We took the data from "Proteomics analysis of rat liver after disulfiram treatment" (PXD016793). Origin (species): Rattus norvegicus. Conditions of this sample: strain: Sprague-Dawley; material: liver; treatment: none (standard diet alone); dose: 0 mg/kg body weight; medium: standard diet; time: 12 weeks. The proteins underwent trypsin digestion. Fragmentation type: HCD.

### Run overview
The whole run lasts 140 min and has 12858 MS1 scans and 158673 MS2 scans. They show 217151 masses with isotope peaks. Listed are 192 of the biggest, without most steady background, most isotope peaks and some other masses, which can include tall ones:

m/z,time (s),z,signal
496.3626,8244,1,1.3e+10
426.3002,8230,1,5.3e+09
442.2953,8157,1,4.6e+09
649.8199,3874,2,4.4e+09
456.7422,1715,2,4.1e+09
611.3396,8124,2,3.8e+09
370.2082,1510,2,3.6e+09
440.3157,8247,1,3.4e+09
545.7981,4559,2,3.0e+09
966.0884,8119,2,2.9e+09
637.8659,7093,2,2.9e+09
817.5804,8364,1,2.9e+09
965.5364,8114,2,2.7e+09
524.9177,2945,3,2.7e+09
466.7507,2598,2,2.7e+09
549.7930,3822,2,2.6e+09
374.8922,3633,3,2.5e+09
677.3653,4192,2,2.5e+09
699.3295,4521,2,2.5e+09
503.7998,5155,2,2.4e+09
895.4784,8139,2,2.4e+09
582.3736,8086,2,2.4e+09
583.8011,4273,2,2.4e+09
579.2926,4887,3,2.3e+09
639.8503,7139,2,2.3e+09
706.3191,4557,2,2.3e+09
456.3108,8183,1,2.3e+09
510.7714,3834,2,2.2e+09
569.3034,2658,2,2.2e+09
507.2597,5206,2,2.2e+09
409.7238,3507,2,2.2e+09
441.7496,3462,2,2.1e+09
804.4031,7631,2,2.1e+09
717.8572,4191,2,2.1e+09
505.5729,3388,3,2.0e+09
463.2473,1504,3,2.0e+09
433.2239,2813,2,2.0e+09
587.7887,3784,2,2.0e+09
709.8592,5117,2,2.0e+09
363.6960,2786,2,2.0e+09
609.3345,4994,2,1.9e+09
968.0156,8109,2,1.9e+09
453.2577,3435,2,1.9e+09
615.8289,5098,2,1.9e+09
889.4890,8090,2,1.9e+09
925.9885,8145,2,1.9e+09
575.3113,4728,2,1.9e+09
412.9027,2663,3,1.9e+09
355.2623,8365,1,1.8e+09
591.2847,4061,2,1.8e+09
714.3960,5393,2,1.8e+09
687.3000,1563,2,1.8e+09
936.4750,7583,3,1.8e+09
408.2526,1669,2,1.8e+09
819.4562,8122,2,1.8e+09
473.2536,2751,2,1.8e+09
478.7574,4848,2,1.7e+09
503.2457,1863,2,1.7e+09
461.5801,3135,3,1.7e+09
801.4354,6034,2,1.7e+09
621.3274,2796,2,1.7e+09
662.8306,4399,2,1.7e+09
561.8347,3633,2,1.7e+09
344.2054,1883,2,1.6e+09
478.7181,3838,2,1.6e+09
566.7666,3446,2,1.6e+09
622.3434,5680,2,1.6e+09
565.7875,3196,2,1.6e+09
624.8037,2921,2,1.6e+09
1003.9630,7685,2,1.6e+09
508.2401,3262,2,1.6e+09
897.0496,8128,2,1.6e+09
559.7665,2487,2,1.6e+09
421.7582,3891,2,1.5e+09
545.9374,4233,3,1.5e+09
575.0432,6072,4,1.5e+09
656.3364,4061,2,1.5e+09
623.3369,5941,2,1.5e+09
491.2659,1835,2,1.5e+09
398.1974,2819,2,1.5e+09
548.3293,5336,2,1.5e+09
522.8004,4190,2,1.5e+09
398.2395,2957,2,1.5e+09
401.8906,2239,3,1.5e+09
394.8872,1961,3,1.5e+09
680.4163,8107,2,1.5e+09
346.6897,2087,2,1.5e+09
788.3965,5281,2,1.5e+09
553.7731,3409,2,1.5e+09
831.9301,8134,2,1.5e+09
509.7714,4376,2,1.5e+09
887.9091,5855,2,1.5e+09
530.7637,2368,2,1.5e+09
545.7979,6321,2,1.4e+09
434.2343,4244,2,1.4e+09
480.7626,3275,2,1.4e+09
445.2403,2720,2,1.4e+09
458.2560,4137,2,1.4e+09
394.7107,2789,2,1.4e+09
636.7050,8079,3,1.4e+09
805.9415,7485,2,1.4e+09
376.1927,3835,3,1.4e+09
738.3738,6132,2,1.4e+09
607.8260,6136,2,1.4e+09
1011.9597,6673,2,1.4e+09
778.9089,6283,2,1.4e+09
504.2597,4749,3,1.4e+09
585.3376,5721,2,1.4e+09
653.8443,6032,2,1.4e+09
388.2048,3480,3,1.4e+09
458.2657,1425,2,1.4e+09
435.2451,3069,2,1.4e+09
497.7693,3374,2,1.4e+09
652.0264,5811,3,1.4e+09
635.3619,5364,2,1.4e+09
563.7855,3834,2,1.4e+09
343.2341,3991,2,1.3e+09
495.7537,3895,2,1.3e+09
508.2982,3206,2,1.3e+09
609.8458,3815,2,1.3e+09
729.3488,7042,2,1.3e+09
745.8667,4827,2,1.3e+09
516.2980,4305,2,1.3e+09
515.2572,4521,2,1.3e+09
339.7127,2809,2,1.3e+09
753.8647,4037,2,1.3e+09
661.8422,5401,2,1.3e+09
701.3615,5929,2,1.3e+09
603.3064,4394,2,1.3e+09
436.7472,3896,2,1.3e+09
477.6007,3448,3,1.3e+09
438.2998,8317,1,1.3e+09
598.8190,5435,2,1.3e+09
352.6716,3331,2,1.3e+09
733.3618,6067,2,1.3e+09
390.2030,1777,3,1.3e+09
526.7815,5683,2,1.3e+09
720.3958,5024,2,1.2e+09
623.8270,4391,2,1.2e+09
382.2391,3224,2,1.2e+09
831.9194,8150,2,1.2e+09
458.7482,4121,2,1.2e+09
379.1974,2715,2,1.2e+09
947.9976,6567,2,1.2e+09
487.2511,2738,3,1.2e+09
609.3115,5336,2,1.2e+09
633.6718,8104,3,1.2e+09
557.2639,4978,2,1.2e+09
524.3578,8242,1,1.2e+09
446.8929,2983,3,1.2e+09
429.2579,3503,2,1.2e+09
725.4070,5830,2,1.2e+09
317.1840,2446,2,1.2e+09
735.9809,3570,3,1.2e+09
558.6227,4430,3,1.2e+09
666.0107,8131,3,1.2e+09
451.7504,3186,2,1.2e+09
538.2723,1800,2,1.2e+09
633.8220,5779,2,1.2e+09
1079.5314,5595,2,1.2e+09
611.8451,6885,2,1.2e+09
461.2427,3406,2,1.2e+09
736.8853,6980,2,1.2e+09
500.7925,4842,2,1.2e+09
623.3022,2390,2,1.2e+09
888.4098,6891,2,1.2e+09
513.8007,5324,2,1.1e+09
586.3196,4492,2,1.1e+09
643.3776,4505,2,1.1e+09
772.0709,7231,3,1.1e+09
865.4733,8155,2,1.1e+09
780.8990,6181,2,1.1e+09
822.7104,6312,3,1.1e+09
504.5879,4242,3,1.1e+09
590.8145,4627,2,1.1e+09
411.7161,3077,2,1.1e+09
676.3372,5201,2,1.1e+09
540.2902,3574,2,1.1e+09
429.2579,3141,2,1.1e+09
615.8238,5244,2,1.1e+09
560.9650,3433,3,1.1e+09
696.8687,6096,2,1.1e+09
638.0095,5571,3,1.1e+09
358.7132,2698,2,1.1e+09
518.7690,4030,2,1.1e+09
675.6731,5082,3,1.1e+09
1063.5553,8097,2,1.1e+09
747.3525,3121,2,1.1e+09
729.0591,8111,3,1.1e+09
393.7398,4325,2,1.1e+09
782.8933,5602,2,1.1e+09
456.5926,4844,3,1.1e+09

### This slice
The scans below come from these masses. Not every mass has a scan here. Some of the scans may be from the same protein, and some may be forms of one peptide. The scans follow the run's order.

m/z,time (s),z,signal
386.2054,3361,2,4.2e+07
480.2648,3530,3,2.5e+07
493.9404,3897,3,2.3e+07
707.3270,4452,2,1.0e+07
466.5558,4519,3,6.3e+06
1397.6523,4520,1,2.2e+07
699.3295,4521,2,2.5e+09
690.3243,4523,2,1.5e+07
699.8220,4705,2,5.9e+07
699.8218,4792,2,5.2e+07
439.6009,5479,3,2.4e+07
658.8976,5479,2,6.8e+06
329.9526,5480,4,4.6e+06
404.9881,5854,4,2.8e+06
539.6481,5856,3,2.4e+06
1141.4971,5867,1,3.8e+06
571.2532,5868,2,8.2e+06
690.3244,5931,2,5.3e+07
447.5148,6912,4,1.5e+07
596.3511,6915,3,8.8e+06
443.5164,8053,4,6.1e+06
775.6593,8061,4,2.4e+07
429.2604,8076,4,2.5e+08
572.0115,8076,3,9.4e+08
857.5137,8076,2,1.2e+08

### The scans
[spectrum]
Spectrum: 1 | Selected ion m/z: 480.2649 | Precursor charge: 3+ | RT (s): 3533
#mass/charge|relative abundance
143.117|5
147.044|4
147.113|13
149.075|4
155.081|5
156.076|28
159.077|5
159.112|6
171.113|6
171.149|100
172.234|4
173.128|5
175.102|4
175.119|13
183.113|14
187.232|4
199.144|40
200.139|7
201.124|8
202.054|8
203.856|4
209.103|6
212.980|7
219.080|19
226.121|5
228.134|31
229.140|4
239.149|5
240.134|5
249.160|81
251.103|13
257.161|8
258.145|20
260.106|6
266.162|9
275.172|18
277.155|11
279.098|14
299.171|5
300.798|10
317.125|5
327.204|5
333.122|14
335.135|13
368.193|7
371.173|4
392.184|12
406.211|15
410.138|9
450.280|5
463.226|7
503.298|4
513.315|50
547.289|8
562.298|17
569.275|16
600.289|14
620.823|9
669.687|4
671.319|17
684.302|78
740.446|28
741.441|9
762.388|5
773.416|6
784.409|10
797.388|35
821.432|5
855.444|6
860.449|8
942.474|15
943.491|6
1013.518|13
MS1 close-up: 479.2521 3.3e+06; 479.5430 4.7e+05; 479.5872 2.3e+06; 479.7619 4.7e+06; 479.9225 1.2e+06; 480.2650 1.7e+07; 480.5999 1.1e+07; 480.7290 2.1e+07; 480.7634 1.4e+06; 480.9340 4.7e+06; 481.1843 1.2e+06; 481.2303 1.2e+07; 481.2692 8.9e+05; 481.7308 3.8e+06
ID: VVAGVASALAHKYH(+15.99) [0.60]
Source protein: Hemoglobin subunit beta-1 (Hbb, P02091) (or a close relative), if the peptide is right
Peak labels: 171.149 [a(2)] | 199.144 [b(2)] | 228.134 [internal VAG] | 229.140 [internal VAG iso1] | 240.134 [internal VAS-H2O] | 258.145 [internal VAS] | 299.171 [internal AGVA] | 317.125 [y(2)-H2O] | 327.204 [b(4)] | 335.135 [y(2)] | 450.280 [internal LAHK] | 463.226 [y(3)] | 600.289 [y(4)] | 620.823 [y(12)++] | 671.319 [y(5)] | 784.409 [y(6)] | 855.444 [y(7)] | 942.474 [y(8)] | 1013.518 [y(9)]

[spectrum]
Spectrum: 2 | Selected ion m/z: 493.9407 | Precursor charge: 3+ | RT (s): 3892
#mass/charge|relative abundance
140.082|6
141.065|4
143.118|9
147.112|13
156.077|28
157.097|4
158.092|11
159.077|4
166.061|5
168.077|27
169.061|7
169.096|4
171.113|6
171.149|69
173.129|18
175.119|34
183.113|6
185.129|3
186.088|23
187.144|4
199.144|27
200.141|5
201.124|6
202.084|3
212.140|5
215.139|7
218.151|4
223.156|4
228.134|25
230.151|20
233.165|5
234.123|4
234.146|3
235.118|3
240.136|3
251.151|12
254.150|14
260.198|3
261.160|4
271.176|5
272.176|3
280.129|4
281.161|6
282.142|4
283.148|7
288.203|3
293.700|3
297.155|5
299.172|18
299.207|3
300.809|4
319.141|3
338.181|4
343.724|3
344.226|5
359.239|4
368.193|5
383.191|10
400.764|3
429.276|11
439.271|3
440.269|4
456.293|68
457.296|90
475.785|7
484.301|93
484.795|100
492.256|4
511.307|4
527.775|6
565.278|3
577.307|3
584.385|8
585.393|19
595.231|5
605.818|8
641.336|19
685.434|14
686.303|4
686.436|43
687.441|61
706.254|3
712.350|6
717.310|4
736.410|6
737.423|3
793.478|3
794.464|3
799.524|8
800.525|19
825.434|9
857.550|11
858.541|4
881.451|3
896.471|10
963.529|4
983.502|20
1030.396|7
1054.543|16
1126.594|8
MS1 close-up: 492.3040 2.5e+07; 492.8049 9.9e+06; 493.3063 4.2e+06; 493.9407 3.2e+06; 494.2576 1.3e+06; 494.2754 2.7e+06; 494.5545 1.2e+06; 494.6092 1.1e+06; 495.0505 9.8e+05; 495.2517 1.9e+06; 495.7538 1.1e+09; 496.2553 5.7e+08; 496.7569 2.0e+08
ID: VVAGVASALAH(+57.02)KYH [0.45]; else VVAGVASALAHK(+57.02)YH [0.30]
Source protein: Hemoglobin subunit beta-1 (Hbb, P02091) (or a close relative), if the peptide is right
Peak labels, taking the likeliest candidate: 156.077 [y(1)] | 171.149 [a(2)] | 199.144 [b(2)] | 319.141 [y(2)] | 492.256 [y(8)++] | 527.775 [y(9)++] | 577.307 [y(10)++] | 605.818 [y(11)++] | 641.336 [y(12)++] | 712.350 [y(5)] | 825.434 [y(6)] | 896.471 [y(7)] | 983.502 [y(8)] | 1054.543 [y(9)]

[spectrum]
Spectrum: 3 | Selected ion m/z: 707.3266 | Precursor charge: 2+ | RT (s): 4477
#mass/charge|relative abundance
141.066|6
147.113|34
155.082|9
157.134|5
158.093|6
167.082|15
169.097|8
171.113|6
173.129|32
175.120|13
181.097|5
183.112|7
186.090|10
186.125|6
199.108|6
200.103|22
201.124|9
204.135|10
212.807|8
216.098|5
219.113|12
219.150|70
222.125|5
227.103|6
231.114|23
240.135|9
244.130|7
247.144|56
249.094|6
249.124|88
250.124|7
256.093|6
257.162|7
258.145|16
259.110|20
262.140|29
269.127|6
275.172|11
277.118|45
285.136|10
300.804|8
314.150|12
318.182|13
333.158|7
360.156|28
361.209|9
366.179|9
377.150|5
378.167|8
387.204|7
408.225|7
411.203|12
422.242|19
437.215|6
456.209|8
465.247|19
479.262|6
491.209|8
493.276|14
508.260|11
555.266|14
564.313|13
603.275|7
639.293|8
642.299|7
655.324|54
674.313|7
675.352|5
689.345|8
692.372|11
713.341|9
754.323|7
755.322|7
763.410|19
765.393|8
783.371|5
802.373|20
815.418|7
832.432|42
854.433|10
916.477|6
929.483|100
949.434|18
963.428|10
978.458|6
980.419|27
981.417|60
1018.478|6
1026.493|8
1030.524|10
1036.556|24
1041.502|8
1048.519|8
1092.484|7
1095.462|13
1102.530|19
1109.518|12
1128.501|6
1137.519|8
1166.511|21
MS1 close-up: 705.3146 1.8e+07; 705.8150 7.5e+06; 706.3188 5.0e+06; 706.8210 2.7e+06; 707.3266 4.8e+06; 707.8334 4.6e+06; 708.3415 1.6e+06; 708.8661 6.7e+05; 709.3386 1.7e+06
ID: EFTP(+15.99)C(+57.02)AQAAFQK [0.90]
Source protein: Hemoglobin subunit beta-1 (Hbb, P02091) (or a close relative)
Peak labels: 147.113 [y(1)] | 249.124 [a(2)] | 257.162 [y(2)-H2O] | 258.145 [y(2)-NH3] | 259.110 [b(2)-H2O] | 275.172 [y(2)] | 277.118 [b(2)] | 360.156 [b(3)-H2O] | 378.167 [b(3)] | 422.242 [y(3)] | 491.209 [b(4)] | 493.276 [y(4)] | 564.313 [y(5)] | 675.352 [y(6)-NH3] | 692.372 [y(6)] | 763.410 [y(7)]

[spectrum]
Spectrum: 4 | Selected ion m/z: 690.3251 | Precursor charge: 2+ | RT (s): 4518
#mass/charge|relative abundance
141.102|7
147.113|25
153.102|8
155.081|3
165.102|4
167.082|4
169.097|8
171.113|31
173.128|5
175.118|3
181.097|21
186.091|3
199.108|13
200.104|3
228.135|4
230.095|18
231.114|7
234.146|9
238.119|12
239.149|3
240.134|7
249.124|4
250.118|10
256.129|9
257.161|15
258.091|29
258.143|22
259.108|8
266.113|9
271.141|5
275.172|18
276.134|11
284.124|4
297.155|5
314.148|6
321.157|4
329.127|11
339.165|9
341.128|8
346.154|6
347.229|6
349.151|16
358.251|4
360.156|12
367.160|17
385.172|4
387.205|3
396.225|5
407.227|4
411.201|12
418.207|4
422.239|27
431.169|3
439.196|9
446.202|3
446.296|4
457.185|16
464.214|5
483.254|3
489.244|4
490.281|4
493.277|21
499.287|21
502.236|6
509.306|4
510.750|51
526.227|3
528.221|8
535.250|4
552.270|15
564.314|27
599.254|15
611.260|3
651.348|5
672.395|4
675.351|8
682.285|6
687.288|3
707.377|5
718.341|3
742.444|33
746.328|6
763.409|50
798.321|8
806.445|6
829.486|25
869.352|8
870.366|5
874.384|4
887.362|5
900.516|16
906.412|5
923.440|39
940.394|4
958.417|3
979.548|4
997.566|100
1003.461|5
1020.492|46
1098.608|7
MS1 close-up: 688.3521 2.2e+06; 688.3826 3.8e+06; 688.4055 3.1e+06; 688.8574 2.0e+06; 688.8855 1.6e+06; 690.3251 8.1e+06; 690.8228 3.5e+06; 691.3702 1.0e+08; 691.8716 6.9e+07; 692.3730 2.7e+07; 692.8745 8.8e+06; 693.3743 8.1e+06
Relative to scan 3, this peptide measures about 34.00 Da lighter. Recurring here: that scan's y(1), y(2), y(3), y(4), y(5) and y(7).
ID: (-18.01)-EFTPC(+57.02)AQAAFQK [0.70]
Source protein: Hemoglobin subunit beta-1 (Hbb, P02091) (or a close relative), if the peptide is right
Peak labels: 147.113 [y(1)] | 231.114 [a(2)] | 257.161 [y(2)-H2O] | 258.143 [y(2)-NH3] | 259.108 [b(2)] | 271.141 [internal AQA] | 275.172 [y(2)] | 329.127 [internal PC(+57.02)A] | 360.156 [b(3)] | 418.207 [internal QAAF] | 422.239 [y(3)] | 431.169 [internal C(+57.02)AQA] | 439.196 [b(4)-H2O] | 457.185 [internal PC(+57.02)AQ] | 493.277 [y(4)] | 502.236 [y(9)-NH3++] | 510.750 [y(9)++] | 528.221 [internal PC(+57.02)AQA] | 552.270 [y(10)-H2O++] | 564.314 [y(5)] | 675.351 [y(6)-NH3] | 763.409 [y(7)] | 798.321 [b(7)-H2O] | 906.412 [y(8)-NH3] | 923.440 [y(8)] | 940.394 [b(9)-H2O] | 958.417 [b(9)] | 1003.461 [y(9)-NH3] | 1020.492 [y(9)]

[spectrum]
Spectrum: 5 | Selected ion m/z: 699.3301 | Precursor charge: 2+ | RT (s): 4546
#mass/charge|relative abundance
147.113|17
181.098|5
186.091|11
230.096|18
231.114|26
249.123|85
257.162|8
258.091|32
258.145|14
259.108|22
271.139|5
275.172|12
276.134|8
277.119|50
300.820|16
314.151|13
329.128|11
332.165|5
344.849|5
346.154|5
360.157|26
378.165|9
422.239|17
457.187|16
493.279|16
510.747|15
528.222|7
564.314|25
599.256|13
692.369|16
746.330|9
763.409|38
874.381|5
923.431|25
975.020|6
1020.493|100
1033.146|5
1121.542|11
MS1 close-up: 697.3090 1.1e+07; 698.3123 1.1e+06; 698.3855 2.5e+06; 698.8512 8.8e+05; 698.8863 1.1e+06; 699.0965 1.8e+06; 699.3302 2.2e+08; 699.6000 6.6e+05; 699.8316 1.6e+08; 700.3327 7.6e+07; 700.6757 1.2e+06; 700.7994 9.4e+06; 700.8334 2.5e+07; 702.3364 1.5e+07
Compared with scan 3, this peptide measures about 15.99 Da lighter. The peaks in common include that scan's b(3), y(1), y(2), y(3), y(4), y(5), y(6) and y(7).
ID: EFTPC(+57.02)AQAAFQK [0.99]
Source protein: Hemoglobin subunit beta-1 (Hbb, P02091) (or a close relative)
Peak labels: 147.113 [y(1)] | 230.096 [internal PC(+57.02)-CO] | 249.123 [a(2)] | 257.162 [y(2)-H2O] | 258.091 [internal PC(+57.02)] | 258.145 [y(2)-NH3] | 259.108 [b(2)-H2O] | 271.139 [internal AQA] | 275.172 [y(2)] | 276.134 [internal FQ] | 277.119 [b(2)] | 329.128 [internal PC(+57.02)A] | 360.157 [b(3)-H2O] | 378.165 [b(3)] | 422.239 [y(3)] | 457.187 [internal PC(+57.02)AQ] | 493.279 [y(4)] | 510.747 [y(9)++] | 528.222 [internal PC(+57.02)AQA] | 564.314 [y(5)] | 599.256 [internal PC(+57.02)AQAA] | 692.369 [y(6)] | 763.409 [y(7)] | 923.431 [y(8)] | 1020.493 [y(9)] | 1121.542 [y(10)]

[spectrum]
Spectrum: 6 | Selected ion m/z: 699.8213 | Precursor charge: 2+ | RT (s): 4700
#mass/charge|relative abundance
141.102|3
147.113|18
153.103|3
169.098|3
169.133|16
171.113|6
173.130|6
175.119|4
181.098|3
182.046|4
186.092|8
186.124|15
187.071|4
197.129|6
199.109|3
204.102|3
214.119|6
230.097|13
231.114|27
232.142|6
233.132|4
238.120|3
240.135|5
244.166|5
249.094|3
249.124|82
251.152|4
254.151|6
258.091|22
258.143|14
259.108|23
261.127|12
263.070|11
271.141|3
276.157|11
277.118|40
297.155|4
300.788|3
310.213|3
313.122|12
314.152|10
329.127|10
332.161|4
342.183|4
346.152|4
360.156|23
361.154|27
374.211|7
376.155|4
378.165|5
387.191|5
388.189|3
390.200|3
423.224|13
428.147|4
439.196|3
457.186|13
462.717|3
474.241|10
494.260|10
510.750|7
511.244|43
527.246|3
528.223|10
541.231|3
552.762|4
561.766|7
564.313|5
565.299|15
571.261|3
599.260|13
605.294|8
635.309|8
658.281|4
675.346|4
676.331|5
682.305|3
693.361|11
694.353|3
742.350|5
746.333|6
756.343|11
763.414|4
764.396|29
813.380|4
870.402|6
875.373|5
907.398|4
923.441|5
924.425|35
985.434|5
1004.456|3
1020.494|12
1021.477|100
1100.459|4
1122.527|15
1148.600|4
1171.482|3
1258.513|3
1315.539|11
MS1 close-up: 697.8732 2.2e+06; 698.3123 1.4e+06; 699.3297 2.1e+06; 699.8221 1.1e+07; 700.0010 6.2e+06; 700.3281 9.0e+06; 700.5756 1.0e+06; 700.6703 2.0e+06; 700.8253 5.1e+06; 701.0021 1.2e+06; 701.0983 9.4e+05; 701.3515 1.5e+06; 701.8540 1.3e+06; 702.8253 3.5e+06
Relative to scan 5, the neutral mass is about 0.98 Da heavier. Recurring here: that scan's b(2), b(3) and y(1). Shifted by that mass: scan 5's y(2) to 276.157, y(3) to 423.224, y(4) to 494.260, y(5) to 565.299, y(6) to 693.361.
ID: EFTPC(+57.02)AQAAFQ(+0.98)K [0.99]
Source protein: Hemoglobin subunit beta-1 (Hbb, P02091) (or a close relative)
Peak labels: 147.113 [y(1)] | 171.113 [internal TP-CO] | 181.098 [internal TP-H2O] | 199.109 [internal TP] | 230.097 [internal PC(+57.02)-CO] | 249.124 [a(2)] | 258.091 [internal PC(+57.02)] | 258.143 [y(2)-H2O] | 259.108 [b(2)-H2O] | 271.141 [internal AQA] | 276.157 [y(2)] | 277.118 [b(2)] | 329.127 [internal PC(+57.02)A] | 360.156 [b(3)-H2O] | 378.165 [b(3)] | 423.224 [y(3)] | 457.186 [internal PC(+57.02)AQ] | 462.717 [y(8)++] | 494.260 [y(4)] | 511.244 [y(9)++] | 528.223 [internal PC(+57.02)AQA] | 552.762 [y(10)-H2O++] | 561.766 [y(10)++] | 565.299 [y(5)] | 599.260 [internal PC(+57.02)AQAA] | 676.331 [y(6)-NH3] | 693.361 [y(6)] | 764.396 [y(7)] | 907.398 [y(8)-NH3] | 924.425 [y(8)] | 1004.456 [y(9)-NH3] | 1021.477 [y(9)] | 1122.527 [y(10)]

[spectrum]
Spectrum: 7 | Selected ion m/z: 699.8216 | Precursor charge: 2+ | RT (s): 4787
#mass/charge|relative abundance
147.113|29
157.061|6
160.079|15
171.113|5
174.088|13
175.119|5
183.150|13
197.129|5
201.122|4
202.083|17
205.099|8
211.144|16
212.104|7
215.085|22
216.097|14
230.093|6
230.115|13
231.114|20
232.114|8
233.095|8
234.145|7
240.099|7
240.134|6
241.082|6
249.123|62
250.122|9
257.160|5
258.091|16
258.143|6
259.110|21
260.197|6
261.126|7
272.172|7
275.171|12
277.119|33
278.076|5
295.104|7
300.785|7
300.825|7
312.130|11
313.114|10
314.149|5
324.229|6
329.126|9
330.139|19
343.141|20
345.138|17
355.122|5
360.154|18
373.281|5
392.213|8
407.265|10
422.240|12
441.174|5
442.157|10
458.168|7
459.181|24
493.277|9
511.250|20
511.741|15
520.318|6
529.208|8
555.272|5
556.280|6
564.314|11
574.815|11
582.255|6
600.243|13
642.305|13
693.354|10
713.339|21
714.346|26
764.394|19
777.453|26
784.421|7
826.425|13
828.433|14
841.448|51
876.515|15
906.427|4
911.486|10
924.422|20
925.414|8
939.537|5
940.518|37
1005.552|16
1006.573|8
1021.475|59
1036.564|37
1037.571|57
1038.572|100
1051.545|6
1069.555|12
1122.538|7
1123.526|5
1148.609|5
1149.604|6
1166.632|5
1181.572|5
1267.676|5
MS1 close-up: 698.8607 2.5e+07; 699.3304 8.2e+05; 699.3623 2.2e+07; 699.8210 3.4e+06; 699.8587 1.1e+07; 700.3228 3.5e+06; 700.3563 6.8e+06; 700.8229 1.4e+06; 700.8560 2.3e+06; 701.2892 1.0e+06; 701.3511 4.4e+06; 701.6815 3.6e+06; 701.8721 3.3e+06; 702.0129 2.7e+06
The same precursor as scan 6. A modification may sit on another residue here, which would move the fragments between the two sites. Shared peaks include that scan's b(2), y(1), y(6), y(7), y(8), y(9) and y(10).
ID: EFTPC(+57.02)AQ(+0.98)AAFQK [0.99]
Source protein: Hemoglobin subunit beta-1 (Hbb, P02091) (or a close relative)
Peak labels: 147.113 [y(1)] | 249.123 [a(2)] | 257.160 [y(2)-H2O] | 258.143 [y(2)-NH3] | 259.110 [b(2)-H2O] | 275.171 [y(2)] | 277.119 [b(2)] | 329.126 [internal PC(+57.02)A] | 360.154 [b(3)-H2O] | 422.240 [y(3)] | 458.168 [internal PC(+57.02)AQ(+0.98)] | 493.277 [y(4)] | 529.208 [internal PC(+57.02)AQ(+0.98)A] | 564.314 [y(5)] | 600.243 [internal PC(+57.02)AQ(+0.98)AA] | 693.354 [y(6)] | 764.394 [y(7)] | 924.422 [y(8)] | 1021.475 [y(9)] | 1122.538 [y(10)]

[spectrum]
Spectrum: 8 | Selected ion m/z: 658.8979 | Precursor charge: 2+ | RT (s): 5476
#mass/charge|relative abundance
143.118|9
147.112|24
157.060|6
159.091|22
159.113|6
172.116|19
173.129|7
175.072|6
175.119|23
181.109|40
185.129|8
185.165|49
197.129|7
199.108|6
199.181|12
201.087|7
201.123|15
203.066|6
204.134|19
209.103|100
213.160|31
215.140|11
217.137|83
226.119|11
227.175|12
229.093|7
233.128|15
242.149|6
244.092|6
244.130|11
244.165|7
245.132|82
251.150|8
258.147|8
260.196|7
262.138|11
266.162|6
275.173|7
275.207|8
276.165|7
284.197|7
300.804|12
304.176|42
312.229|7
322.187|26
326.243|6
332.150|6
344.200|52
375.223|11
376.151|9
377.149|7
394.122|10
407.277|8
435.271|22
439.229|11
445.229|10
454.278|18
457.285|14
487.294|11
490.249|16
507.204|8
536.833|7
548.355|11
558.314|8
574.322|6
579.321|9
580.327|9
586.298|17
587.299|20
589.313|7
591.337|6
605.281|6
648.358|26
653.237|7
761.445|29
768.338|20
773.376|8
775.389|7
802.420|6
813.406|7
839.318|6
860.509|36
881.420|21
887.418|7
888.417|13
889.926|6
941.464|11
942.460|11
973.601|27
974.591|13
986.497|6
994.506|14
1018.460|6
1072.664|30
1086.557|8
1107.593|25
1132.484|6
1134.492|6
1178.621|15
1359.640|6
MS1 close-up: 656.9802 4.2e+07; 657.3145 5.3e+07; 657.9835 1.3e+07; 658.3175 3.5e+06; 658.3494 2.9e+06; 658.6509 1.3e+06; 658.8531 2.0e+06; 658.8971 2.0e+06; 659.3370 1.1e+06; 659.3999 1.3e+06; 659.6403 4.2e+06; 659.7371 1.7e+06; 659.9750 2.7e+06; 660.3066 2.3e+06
ID: MIVIVLGHHLGK [0.99]
Source protein: Hemoglobin subunit beta-1 (Hbb, P02091) (or a close relative)
Peak labels: 147.112 [y(1)] | 204.134 [y(2)] | 217.137 [a(2)] | 245.132 [b(2)] | 312.229 [internal VIV] | 326.243 [internal IVI] | 344.200 [b(3)] | 445.229 [internal LGHH] | 454.278 [y(4)] | 457.285 [b(4)] | 487.294 [y(9)++] | 536.833 [y(10)++] | 591.337 [y(5)] | 648.358 [y(6)] | 761.445 [y(7)] | 860.509 [y(8)] | 973.601 [y(9)] | 1072.664 [y(10)]

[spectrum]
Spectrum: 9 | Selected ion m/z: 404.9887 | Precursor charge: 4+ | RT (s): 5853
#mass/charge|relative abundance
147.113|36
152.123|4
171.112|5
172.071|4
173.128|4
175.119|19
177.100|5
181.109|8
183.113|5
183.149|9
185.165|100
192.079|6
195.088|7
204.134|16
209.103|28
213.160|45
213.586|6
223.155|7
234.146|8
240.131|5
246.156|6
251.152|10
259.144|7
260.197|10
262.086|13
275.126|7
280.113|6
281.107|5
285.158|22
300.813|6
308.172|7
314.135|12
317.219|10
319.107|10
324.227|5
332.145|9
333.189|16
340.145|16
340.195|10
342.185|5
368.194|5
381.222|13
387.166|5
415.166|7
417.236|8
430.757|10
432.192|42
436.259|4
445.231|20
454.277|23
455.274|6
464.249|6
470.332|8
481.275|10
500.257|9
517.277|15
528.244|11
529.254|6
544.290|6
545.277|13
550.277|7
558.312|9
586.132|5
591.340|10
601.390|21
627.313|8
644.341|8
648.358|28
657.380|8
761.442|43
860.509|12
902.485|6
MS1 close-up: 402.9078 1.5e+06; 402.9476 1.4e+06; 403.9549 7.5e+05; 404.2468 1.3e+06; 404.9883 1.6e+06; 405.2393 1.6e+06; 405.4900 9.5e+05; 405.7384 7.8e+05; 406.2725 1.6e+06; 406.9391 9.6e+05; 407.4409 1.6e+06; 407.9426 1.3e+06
Against scan 8, this peptide measures about 300.14 Da heavier. Shared peaks include that scan's y(1), y(2), y(4), y(5), y(6), y(7) and y(8). Moved by the same mass: that scan's b(2) to 545.277 (b(5) here), b(3) to 644.341 (b(6) here).
ID: LGNM(+15.99)IVIVLGHHLGK [0.99]
Source protein: Hemoglobin subunit beta-1 (Hbb, P02091) (or a close relative)
Peak labels: 147.113 [y(1)] | 171.112 [b(2)] | 204.134 [y(2)] | 285.158 [b(3)] | 308.172 [internal LGH] | 317.219 [y(3)] | 319.107 [internal GNM(+15.99)] | 332.145 [internal GHH] | 368.194 [b(4)-CH4SO] | 381.222 [y(7)++] | 415.166 [b(4)-NH3] | 430.757 [y(8)++] | 432.192 [b(4)] | 445.231 [internal LGHH] | 454.277 [y(4)] | 481.275 [b(5)-CH4SO] | 517.277 [a(5)] | 528.244 [b(5)-NH3] | 545.277 [b(5)] | 591.340 [y(5)] | 627.313 [b(6)-NH3] | 644.341 [b(6)] | 648.358 [y(6)] | 761.442 [y(7)] | 860.509 [y(8)]

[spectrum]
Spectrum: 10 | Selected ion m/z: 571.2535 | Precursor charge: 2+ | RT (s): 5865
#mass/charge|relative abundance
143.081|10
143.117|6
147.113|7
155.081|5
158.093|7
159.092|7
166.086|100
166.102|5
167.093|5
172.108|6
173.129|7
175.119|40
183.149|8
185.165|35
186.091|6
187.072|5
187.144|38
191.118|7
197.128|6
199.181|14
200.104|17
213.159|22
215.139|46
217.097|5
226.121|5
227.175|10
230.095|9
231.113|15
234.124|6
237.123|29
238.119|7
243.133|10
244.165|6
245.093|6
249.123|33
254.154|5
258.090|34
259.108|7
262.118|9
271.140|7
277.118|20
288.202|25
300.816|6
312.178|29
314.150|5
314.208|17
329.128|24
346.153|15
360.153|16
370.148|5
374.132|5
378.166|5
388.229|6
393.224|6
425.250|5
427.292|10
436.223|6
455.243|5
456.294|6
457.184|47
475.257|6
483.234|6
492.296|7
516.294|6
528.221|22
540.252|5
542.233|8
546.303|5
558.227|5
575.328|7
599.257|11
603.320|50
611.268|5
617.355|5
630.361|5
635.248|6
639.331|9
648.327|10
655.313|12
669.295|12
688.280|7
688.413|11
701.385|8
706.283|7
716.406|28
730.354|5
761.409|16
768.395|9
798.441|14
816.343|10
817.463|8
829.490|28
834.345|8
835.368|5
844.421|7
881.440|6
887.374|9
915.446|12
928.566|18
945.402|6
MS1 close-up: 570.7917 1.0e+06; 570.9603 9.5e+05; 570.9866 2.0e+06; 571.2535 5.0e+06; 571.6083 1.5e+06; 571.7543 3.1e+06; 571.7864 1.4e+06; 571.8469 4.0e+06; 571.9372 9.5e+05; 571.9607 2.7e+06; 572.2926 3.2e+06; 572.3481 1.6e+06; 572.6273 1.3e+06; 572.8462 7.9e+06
Relative to scan 5, the neutral mass is about 256.15 Da lighter. The peaks in common include that scan's b(2) and b(3). Moved by the same mass: that scan's y(3) to 166.086 (y(1) here), y(4) to 237.123 (y(2) here), y(6) to 436.223 (y(4) here).
ID: EFTPC(+57.02)AQAAF [0.99]
Source protein: Hemoglobin subunit beta-1 (Hbb, P02091) (or a close relative)
Peak labels: 166.086 [y(1)] | 237.123 [y(2)] | 249.123 [a(2)] | 259.108 [b(2)-H2O] | 271.140 [internal AQA] | 277.118 [b(2)] | 329.128 [internal PC(+57.02)A] | 360.153 [b(3)-H2O] | 378.166 [b(3)] | 436.223 [y(4)] | 457.184 [internal PC(+57.02)AQ] | 528.221 [internal PC(+57.02)AQA] | 599.257 [internal PC(+57.02)AQAA] | 635.248 [b(5)] | 688.280 [b(6)-H2O] | 706.283 [b(6)] | 834.345 [b(7)] | 887.374 [b(8)-H2O]

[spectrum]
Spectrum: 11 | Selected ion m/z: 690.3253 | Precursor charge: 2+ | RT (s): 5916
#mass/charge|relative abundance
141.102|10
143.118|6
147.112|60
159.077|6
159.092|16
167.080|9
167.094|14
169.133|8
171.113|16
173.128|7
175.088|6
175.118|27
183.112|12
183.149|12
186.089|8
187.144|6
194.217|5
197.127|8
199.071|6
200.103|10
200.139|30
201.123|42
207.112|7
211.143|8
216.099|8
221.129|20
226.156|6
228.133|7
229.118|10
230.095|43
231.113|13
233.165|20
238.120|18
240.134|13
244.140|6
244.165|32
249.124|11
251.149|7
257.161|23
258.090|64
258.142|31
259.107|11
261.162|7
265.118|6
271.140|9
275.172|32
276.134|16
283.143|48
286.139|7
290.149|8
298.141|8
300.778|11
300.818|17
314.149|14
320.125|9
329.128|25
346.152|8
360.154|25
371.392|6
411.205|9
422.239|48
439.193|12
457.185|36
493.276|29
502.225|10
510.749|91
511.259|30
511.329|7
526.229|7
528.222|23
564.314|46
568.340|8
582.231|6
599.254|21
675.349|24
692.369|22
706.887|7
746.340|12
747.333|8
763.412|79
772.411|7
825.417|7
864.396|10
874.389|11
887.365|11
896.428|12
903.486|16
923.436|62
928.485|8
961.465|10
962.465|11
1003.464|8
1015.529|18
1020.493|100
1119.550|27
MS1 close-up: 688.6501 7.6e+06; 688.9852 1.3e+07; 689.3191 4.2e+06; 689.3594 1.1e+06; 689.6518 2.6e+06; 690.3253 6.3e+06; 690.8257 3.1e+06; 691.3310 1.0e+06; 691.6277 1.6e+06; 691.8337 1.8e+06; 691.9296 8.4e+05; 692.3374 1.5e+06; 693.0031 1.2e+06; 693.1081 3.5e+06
Compared with scan 5, the neutral mass is about 18.01 Da lighter. The peaks in common include scan 5's y(3), y(4), y(5), y(6), y(7), y(8), y(9) and y(9)++. Shifted by that mass: scan 5's b(2) to 259.107, b(3) to 360.154.
ID: (-18.01)-EFTPC(+57.02)AQAAFQK [0.75]
Source protein: Hemoglobin subunit beta-1 (Hbb, P02091) (or a close relative), if the peptide is right
Peak labels: 147.112 [y(1)] | 231.113 [a(2)] | 257.161 [y(2)-H2O] | 258.142 [y(2)-NH3] | 259.107 [b(2)] | 271.140 [internal AQA] | 275.172 [y(2)] | 290.149 [internal AAF] | 329.128 [internal PC(+57.02)A] | 360.154 [b(3)] | 422.239 [y(3)] | 439.193 [b(4)-H2O] | 457.185 [internal PC(+57.02)AQ] | 493.276 [y(4)] | 510.749 [y(9)++] | 528.222 [internal PC(+57.02)AQA] | 564.314 [y(5)] | 675.349 [y(6)-NH3] | 692.369 [y(6)] | 763.412 [y(7)] | 887.365 [b(8)] | 923.436 [y(8)] | 1003.464 [y(9)-NH3] | 1020.493 [y(9)]

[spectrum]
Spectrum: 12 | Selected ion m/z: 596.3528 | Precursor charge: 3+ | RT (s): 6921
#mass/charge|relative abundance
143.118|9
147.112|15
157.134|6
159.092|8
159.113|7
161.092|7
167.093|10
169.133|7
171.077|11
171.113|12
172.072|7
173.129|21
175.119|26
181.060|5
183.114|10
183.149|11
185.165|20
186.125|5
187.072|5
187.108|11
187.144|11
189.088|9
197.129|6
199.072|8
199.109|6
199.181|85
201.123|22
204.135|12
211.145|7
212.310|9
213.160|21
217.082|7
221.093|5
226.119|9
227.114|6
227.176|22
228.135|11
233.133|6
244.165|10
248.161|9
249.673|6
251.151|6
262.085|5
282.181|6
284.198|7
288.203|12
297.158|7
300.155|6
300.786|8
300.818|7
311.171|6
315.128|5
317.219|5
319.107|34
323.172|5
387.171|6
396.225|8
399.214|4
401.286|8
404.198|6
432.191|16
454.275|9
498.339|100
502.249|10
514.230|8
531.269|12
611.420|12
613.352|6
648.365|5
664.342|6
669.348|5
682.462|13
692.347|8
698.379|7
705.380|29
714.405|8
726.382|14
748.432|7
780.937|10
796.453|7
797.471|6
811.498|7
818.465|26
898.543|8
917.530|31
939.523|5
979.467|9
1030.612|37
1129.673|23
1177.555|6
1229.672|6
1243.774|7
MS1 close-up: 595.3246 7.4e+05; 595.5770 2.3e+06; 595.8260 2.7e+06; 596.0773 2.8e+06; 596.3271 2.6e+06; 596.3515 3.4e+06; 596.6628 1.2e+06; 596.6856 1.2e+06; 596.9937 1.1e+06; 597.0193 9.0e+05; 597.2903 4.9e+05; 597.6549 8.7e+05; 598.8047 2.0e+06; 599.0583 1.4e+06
Against scan 9, this peptide measures about 170.11 Da heavier. The peaks in common include that scan's y(1), y(2), y(3) and y(4). Moved by the same mass: that scan's y(6) to 818.465 (y(7) here), y(8) to 1030.612 (y(9) here).
ID: LLGNM(+15.99)IVIVLGH(+57.02)HLGK [0.80]; else LLGNM(+15.99)IVIVLGHH(+57.02)LGK [0.10]
Source protein: Hemoglobin subunit beta-1 (Hbb, P02091) (or a close relative)
Peak labels, taking the likeliest candidate: 147.112 [y(1)] | 159.113 [y(3)++] | 186.125 [y(2)-H2O] | 187.108 [y(2)-NH3] | 199.181 [a(2)] | 204.135 [y(2)] | 227.176 [b(2)] | 284.198 [b(3)] | 317.219 [y(3)] | 319.107 [internal GNM(+15.99)] | 432.191 [internal LGNM(+15.99)] | 454.275 [y(4)] | 502.249 [internal LGH(+57.02)H] | 648.365 [y(5)] | 705.380 [y(6)] | 780.937 [y(14)++] | 818.465 [y(7)] | 917.530 [y(8)] | 1030.612 [y(9)] | 1129.673 [y(10)]

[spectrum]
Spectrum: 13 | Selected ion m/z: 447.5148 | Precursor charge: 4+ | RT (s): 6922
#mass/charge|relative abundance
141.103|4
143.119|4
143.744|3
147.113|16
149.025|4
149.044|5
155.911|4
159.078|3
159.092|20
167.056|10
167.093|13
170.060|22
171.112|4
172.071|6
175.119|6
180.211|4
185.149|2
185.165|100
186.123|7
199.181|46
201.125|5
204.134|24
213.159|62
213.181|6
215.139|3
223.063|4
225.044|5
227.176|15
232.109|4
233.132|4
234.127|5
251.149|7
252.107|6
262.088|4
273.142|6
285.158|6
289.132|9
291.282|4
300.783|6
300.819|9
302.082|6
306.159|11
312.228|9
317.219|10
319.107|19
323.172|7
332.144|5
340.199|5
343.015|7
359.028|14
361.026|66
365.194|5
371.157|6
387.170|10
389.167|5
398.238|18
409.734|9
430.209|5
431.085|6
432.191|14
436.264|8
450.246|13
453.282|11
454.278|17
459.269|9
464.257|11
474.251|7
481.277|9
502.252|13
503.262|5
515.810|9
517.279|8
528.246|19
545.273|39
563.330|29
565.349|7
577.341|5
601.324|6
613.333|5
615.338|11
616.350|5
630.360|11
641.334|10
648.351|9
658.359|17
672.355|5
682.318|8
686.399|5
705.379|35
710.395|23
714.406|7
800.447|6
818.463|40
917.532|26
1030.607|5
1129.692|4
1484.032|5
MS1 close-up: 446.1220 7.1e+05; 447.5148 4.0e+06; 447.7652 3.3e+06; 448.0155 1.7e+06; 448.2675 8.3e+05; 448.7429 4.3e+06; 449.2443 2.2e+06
Relative to scan 9, the neutral mass is about 170.10 Da heavier. Shared peaks include that scan's y(1), y(2), y(3) and y(4). Shifted by that mass, divided by the ion's charge: that scan's y(6) to 818.463 (y(7) here), y(8) to 1030.607 (y(9) here), y(8)++ to 515.810 (y(9)++ here).
ID: LLGNM(+15.99)IVIVLGH(+57.02)HLGK [0.90]
Source protein: Hemoglobin subunit beta-1 (Hbb, P02091) (or a close relative)
Peak labels: 147.113 [y(1)] | 186.123 [y(2)-H2O] | 199.181 [a(2)] | 204.134 [y(2)] | 227.176 [b(2)] | 285.158 [internal LGN] | 312.228 [internal VIV] | 317.219 [y(3)] | 319.107 [internal GNM(+15.99)] | 365.194 [internal LGH(+57.02)] | 389.167 [internal GH(+57.02)H] | 398.238 [b(4)] | 409.734 [y(7)++] | 432.191 [internal LGNM(+15.99)] | 436.264 [y(4)-H2O] | 454.278 [y(4)] | 459.269 [y(8)++] | 481.277 [b(5)-CH4SO] | 502.252 [internal LGH(+57.02)H] | 515.810 [y(9)++] | 517.279 [a(5)] | 528.246 [b(5)-NH3] | 545.273 [b(5)] | 565.349 [y(10)++] | 630.360 [a(6)] | 641.334 [b(6)-NH3] | 648.351 [y(5)] | 658.359 [b(6)] | 705.379 [y(6)] | 818.463 [y(7)] | 917.532 [y(8)] | 1030.607 [y(9)] | 1129.692 [y(10)]

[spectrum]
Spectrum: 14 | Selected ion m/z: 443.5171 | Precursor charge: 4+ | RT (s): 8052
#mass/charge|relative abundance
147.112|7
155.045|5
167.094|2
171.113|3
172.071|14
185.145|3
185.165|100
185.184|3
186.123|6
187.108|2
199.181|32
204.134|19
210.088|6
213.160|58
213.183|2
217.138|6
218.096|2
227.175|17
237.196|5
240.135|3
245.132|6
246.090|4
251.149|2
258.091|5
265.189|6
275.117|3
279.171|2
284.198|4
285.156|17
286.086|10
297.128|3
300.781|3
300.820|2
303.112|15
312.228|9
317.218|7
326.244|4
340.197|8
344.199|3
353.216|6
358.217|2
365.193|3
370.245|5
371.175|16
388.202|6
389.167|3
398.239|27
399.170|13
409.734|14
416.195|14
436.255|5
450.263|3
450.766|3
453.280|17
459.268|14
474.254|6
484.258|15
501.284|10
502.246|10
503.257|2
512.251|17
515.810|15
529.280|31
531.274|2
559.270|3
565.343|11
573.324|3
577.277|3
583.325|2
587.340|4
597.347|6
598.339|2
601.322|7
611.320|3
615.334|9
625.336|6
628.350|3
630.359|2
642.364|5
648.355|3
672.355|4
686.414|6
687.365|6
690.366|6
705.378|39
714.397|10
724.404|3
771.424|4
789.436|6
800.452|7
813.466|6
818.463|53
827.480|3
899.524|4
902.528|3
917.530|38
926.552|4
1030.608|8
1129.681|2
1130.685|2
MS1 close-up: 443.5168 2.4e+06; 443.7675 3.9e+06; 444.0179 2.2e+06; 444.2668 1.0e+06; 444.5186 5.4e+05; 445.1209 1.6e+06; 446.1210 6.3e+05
ID: LLGNMIVIVLGH(+57.02)HLGK [0.35]; else LLGNMIVIVLGHH(+57.02)LGK [0.35]
Source protein: Hemoglobin subunit beta-1 (Hbb, P02091) (or a close relative), if the peptide is right
Peak labels, taking the likeliest candidate: 147.112 [y(1)] | 186.123 [y(2)-H2O] | 187.108 [y(2)-NH3] | 199.181 [a(2)] | 204.134 [y(2)] | 227.175 [b(2)] | 284.198 [b(3)] | 285.156 [internal LGN] | 303.112 [internal GNM] | 312.228 [internal VIV] | 317.218 [y(3)] | 326.244 [internal IVI] | 344.199 [internal MIV] | 365.193 [internal LGH(+57.02)] | 370.245 [a(4)] | 389.167 [internal GH(+57.02)H] | 398.239 [b(4)] | 409.734 [y(7)++] | 416.195 [internal LGNM] | 459.268 [y(8)++] | 501.284 [a(5)] | 512.251 [b(5)-NH3] | 515.810 [y(9)++] | 529.280 [b(5)] | 565.343 [y(10)++] | 625.336 [b(6)-NH3] | 642.364 [b(6)] | 648.355 [y(5)] | 705.378 [y(6)] | 724.404 [b(7)-NH3] | 818.463 [y(7)] | 917.530 [y(8)] | 1030.608 [y(9)] | 1129.681 [y(10)] | 1130.685 [y(10) iso1]

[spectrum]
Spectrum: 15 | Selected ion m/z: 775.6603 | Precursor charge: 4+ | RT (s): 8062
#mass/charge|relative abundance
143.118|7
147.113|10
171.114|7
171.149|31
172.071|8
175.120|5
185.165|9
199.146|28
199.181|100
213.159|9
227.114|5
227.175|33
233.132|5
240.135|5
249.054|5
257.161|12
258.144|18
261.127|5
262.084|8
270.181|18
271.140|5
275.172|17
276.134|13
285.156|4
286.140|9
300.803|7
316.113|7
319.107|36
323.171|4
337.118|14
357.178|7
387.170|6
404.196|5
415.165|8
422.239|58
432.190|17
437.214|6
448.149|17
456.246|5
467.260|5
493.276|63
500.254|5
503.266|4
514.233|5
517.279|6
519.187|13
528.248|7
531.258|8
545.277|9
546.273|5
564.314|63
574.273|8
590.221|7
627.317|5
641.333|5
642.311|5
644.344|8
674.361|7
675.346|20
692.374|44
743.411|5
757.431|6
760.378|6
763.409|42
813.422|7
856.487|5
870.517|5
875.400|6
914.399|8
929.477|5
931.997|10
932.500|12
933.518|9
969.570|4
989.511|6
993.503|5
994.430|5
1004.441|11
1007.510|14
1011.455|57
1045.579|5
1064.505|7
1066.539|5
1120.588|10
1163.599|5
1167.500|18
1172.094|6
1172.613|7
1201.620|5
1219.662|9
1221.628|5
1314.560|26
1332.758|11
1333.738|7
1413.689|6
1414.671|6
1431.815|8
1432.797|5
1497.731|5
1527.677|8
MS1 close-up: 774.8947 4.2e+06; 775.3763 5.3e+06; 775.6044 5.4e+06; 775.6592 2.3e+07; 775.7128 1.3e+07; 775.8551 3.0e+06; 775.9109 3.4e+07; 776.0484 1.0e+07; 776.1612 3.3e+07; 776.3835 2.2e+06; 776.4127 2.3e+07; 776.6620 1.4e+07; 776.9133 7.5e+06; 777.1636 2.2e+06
Against scan 13, the neutral mass is about 1312.58 Da heavier. Shared peaks include that scan's b(2), b(5) and y(1). Moved by the same mass, divided by the ion's charge: that scan's y(9)++ to 1172.094 (y(21)++ here), y(10)++ to 1221.628 (y(22)++ here).
ID: LLGNM(+15.99)IVIVLGHHLGKEFTPC(+47.98)AQAAFQK [0.90]
Source protein: Hemoglobin subunit beta-1 (Hbb, P02091) (or a close relative)
Peak labels: 143.118 [internal LG-CO] | 147.113 [y(1)] | 171.114 [internal LG] | 172.071 [internal GN] | 185.165 [internal IV-CO] | 199.181 [a(2)] | 213.159 [internal IV] | 227.175 [b(2)] | 233.132 [internal M(+15.99)I-CO] | 249.054 [internal PC(+47.98)] | 257.161 [y(2)-H2O] | 258.144 [y(2)-NH3] | 261.127 [internal M(+15.99)I] | 262.084 [internal NM(+15.99)] | 270.181 [internal VLG] | 271.140 [internal AQA] | 275.172 [y(2)] | 276.134 [internal FQ] | 285.156 [internal LGN] | 319.107 [internal GNM(+15.99)] | 422.239 [y(3)] | 432.190 [internal LGNM(+15.99)] | 448.149 [internal PC(+47.98)AQ] | 493.276 [y(4)] | 517.279 [a(5)] | 519.187 [internal PC(+47.98)AQA] | 528.248 [b(5)-NH3] | 545.277 [b(5)] | 564.314 [y(5)] | 590.221 [internal PC(+47.98)AQAA] | 641.333 [b(6)-NH3] | 675.346 [y(6)-NH3] | 692.374 [y(6)] | 757.431 [b(7)] | 763.409 [y(7)] | 870.517 [b(8)] | 914.399 [y(8)] | 969.570 [b(9)] | 994.430 [y(9)-NH3] | 1011.455 [y(9)] | 1163.599 [y(21)-NH3++] | 1172.094 [y(21)++] | 1221.628 [y(22)++]

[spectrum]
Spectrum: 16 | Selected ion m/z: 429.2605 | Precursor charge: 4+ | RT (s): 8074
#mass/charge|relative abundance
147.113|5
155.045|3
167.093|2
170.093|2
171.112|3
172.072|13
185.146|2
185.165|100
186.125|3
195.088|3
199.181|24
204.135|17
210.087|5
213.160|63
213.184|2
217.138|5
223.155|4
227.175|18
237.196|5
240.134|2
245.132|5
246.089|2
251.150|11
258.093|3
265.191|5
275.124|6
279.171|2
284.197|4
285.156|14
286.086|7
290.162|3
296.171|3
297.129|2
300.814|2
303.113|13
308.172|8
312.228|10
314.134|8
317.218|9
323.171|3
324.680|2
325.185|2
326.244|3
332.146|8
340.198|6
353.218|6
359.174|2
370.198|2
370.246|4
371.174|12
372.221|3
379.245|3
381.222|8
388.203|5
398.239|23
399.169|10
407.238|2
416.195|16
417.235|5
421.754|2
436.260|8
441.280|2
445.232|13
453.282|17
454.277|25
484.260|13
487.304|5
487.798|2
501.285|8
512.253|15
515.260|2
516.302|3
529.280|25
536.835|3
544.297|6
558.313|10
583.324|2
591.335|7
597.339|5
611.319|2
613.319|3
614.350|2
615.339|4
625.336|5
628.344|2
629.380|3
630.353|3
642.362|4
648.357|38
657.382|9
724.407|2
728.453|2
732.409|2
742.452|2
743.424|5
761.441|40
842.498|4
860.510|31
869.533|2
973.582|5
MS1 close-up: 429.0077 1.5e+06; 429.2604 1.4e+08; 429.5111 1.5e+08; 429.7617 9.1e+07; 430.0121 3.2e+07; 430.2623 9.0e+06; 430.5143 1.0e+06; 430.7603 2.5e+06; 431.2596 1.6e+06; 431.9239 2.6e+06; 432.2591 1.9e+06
Compared with scan 13, the neutral mass is about 73.02 Da lighter. Shared peaks include scan 13's b(2), b(4), y(1), y(2), y(3) and y(4).
ID: LLGNMIVIVLGHHLGK [0.99]
Source protein: Hemoglobin subunit beta-1 (Hbb, P02091) (or a close relative)
Peak labels: 147.113 [y(1)] | 186.125 [y(2)-H2O] | 199.181 [a(2)] | 204.135 [y(2)] | 227.175 [b(2)] | 284.197 [b(3)] | 285.156 [internal LGN] | 296.171 [y(5)++] | 303.113 [internal GNM] | 308.172 [internal LGH] | 312.228 [internal VIV] | 317.218 [y(3)] | 324.680 [y(6)++] | 326.244 [internal IVI] | 332.146 [internal GHH] | 359.174 [internal NMI] | 370.246 [a(4)] | 381.222 [y(7)++] | 398.239 [b(4)] | 407.238 [internal VLGH] | 416.195 [internal LGNM] | 445.232 [internal LGHH] | 454.277 [y(4)] | 487.304 [y(9)++] | 501.285 [a(5)] | 512.253 [b(5)-NH3] | 529.280 [b(5)] | 536.835 [y(10)++] | 591.335 [y(5)] | 625.336 [b(6)-NH3] | 642.362 [b(6)] | 648.357 [y(6)] | 724.407 [b(7)-NH3] | 761.441 [y(7)] | 860.510 [y(8)]

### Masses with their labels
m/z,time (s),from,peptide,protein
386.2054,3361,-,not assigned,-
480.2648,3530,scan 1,VVAGVASALAHKYH(+15.99) (uncertain),"Hbb (or a close relative), if the peptide is right"
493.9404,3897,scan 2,VVAGVASALAH(+57.02)KYH (only a guess),"Hbb (or a close relative), if the peptide is right"
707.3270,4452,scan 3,EFTP(+15.99)C(+57.02)AQAAFQK,Hbb (or a close relative)
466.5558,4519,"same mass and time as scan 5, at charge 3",EFTPC(+57.02)AQAAFQK,Hbb (or a close relative)
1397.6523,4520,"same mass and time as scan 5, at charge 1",EFTPC(+57.02)AQAAFQK,Hbb (or a close relative)
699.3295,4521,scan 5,EFTPC(+57.02)AQAAFQK,Hbb (or a close relative)
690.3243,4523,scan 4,(-18.01)-EFTPC(+57.02)AQAAFQK (uncertain),"Hbb (or a close relative), if the peptide is right"
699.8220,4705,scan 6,EFTPC(+57.02)AQAAFQ(+0.98)K,Hbb (or a close relative)
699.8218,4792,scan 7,EFTPC(+57.02)AQ(+0.98)AAFQK,Hbb (or a close relative)
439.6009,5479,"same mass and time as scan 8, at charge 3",MIVIVLGHHLGK,Hbb (or a close relative)
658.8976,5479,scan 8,MIVIVLGHHLGK,Hbb (or a close relative)
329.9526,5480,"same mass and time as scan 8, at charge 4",MIVIVLGHHLGK,Hbb (or a close relative)
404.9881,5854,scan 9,LGNM(+15.99)IVIVLGHHLGK,Hbb (or a close relative)
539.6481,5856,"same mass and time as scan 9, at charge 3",LGNM(+15.99)IVIVLGHHLGK,Hbb (or a close relative)
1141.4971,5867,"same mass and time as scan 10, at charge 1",EFTPC(+57.02)AQAAF,Hbb (or a close relative)
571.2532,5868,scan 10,EFTPC(+57.02)AQAAF,Hbb (or a close relative)
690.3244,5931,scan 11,(-18.01)-EFTPC(+57.02)AQAAFQK (uncertain),"Hbb (or a close relative), if the peptide is right"
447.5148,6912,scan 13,LLGNM(+15.99)IVIVLGH(+57.02)HLGK,Hbb (or a close relative)
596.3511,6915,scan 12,LLGNM(+15.99)IVIVLGH(+57.02)HLGK (site uncertain),Hbb (or a close relative)
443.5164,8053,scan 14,LLGNMIVIVLGH(+57.02)HLGK (only a guess),"Hbb (or a close relative), if the peptide is right"
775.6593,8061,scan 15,LLGNM(+15.99)IVIVLGHHLGKEFTPC(+47.98)AQAAFQK,Hbb (or a close relative)
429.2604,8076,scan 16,LLGNMIVIVLGHHLGK,Hbb (or a close relative)
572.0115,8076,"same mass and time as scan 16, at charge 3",LLGNMIVIVLGHHLGK,Hbb (or a close relative)
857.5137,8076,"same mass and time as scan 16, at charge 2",LLGNMIVIVLGHHLGK,Hbb (or a close relative)

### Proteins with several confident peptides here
- Scans 3, 5, 6, 7, 8, 9, 10, 12, 13, 15 and 16: 6 peptides of Hemoglobin subunit beta-1 (Hbb, P02091). These scans cover residues 106-133 of its 147 residues. Each could also come from a close relative. Scans 1, 2, 4, 11 and 14 may belong here too.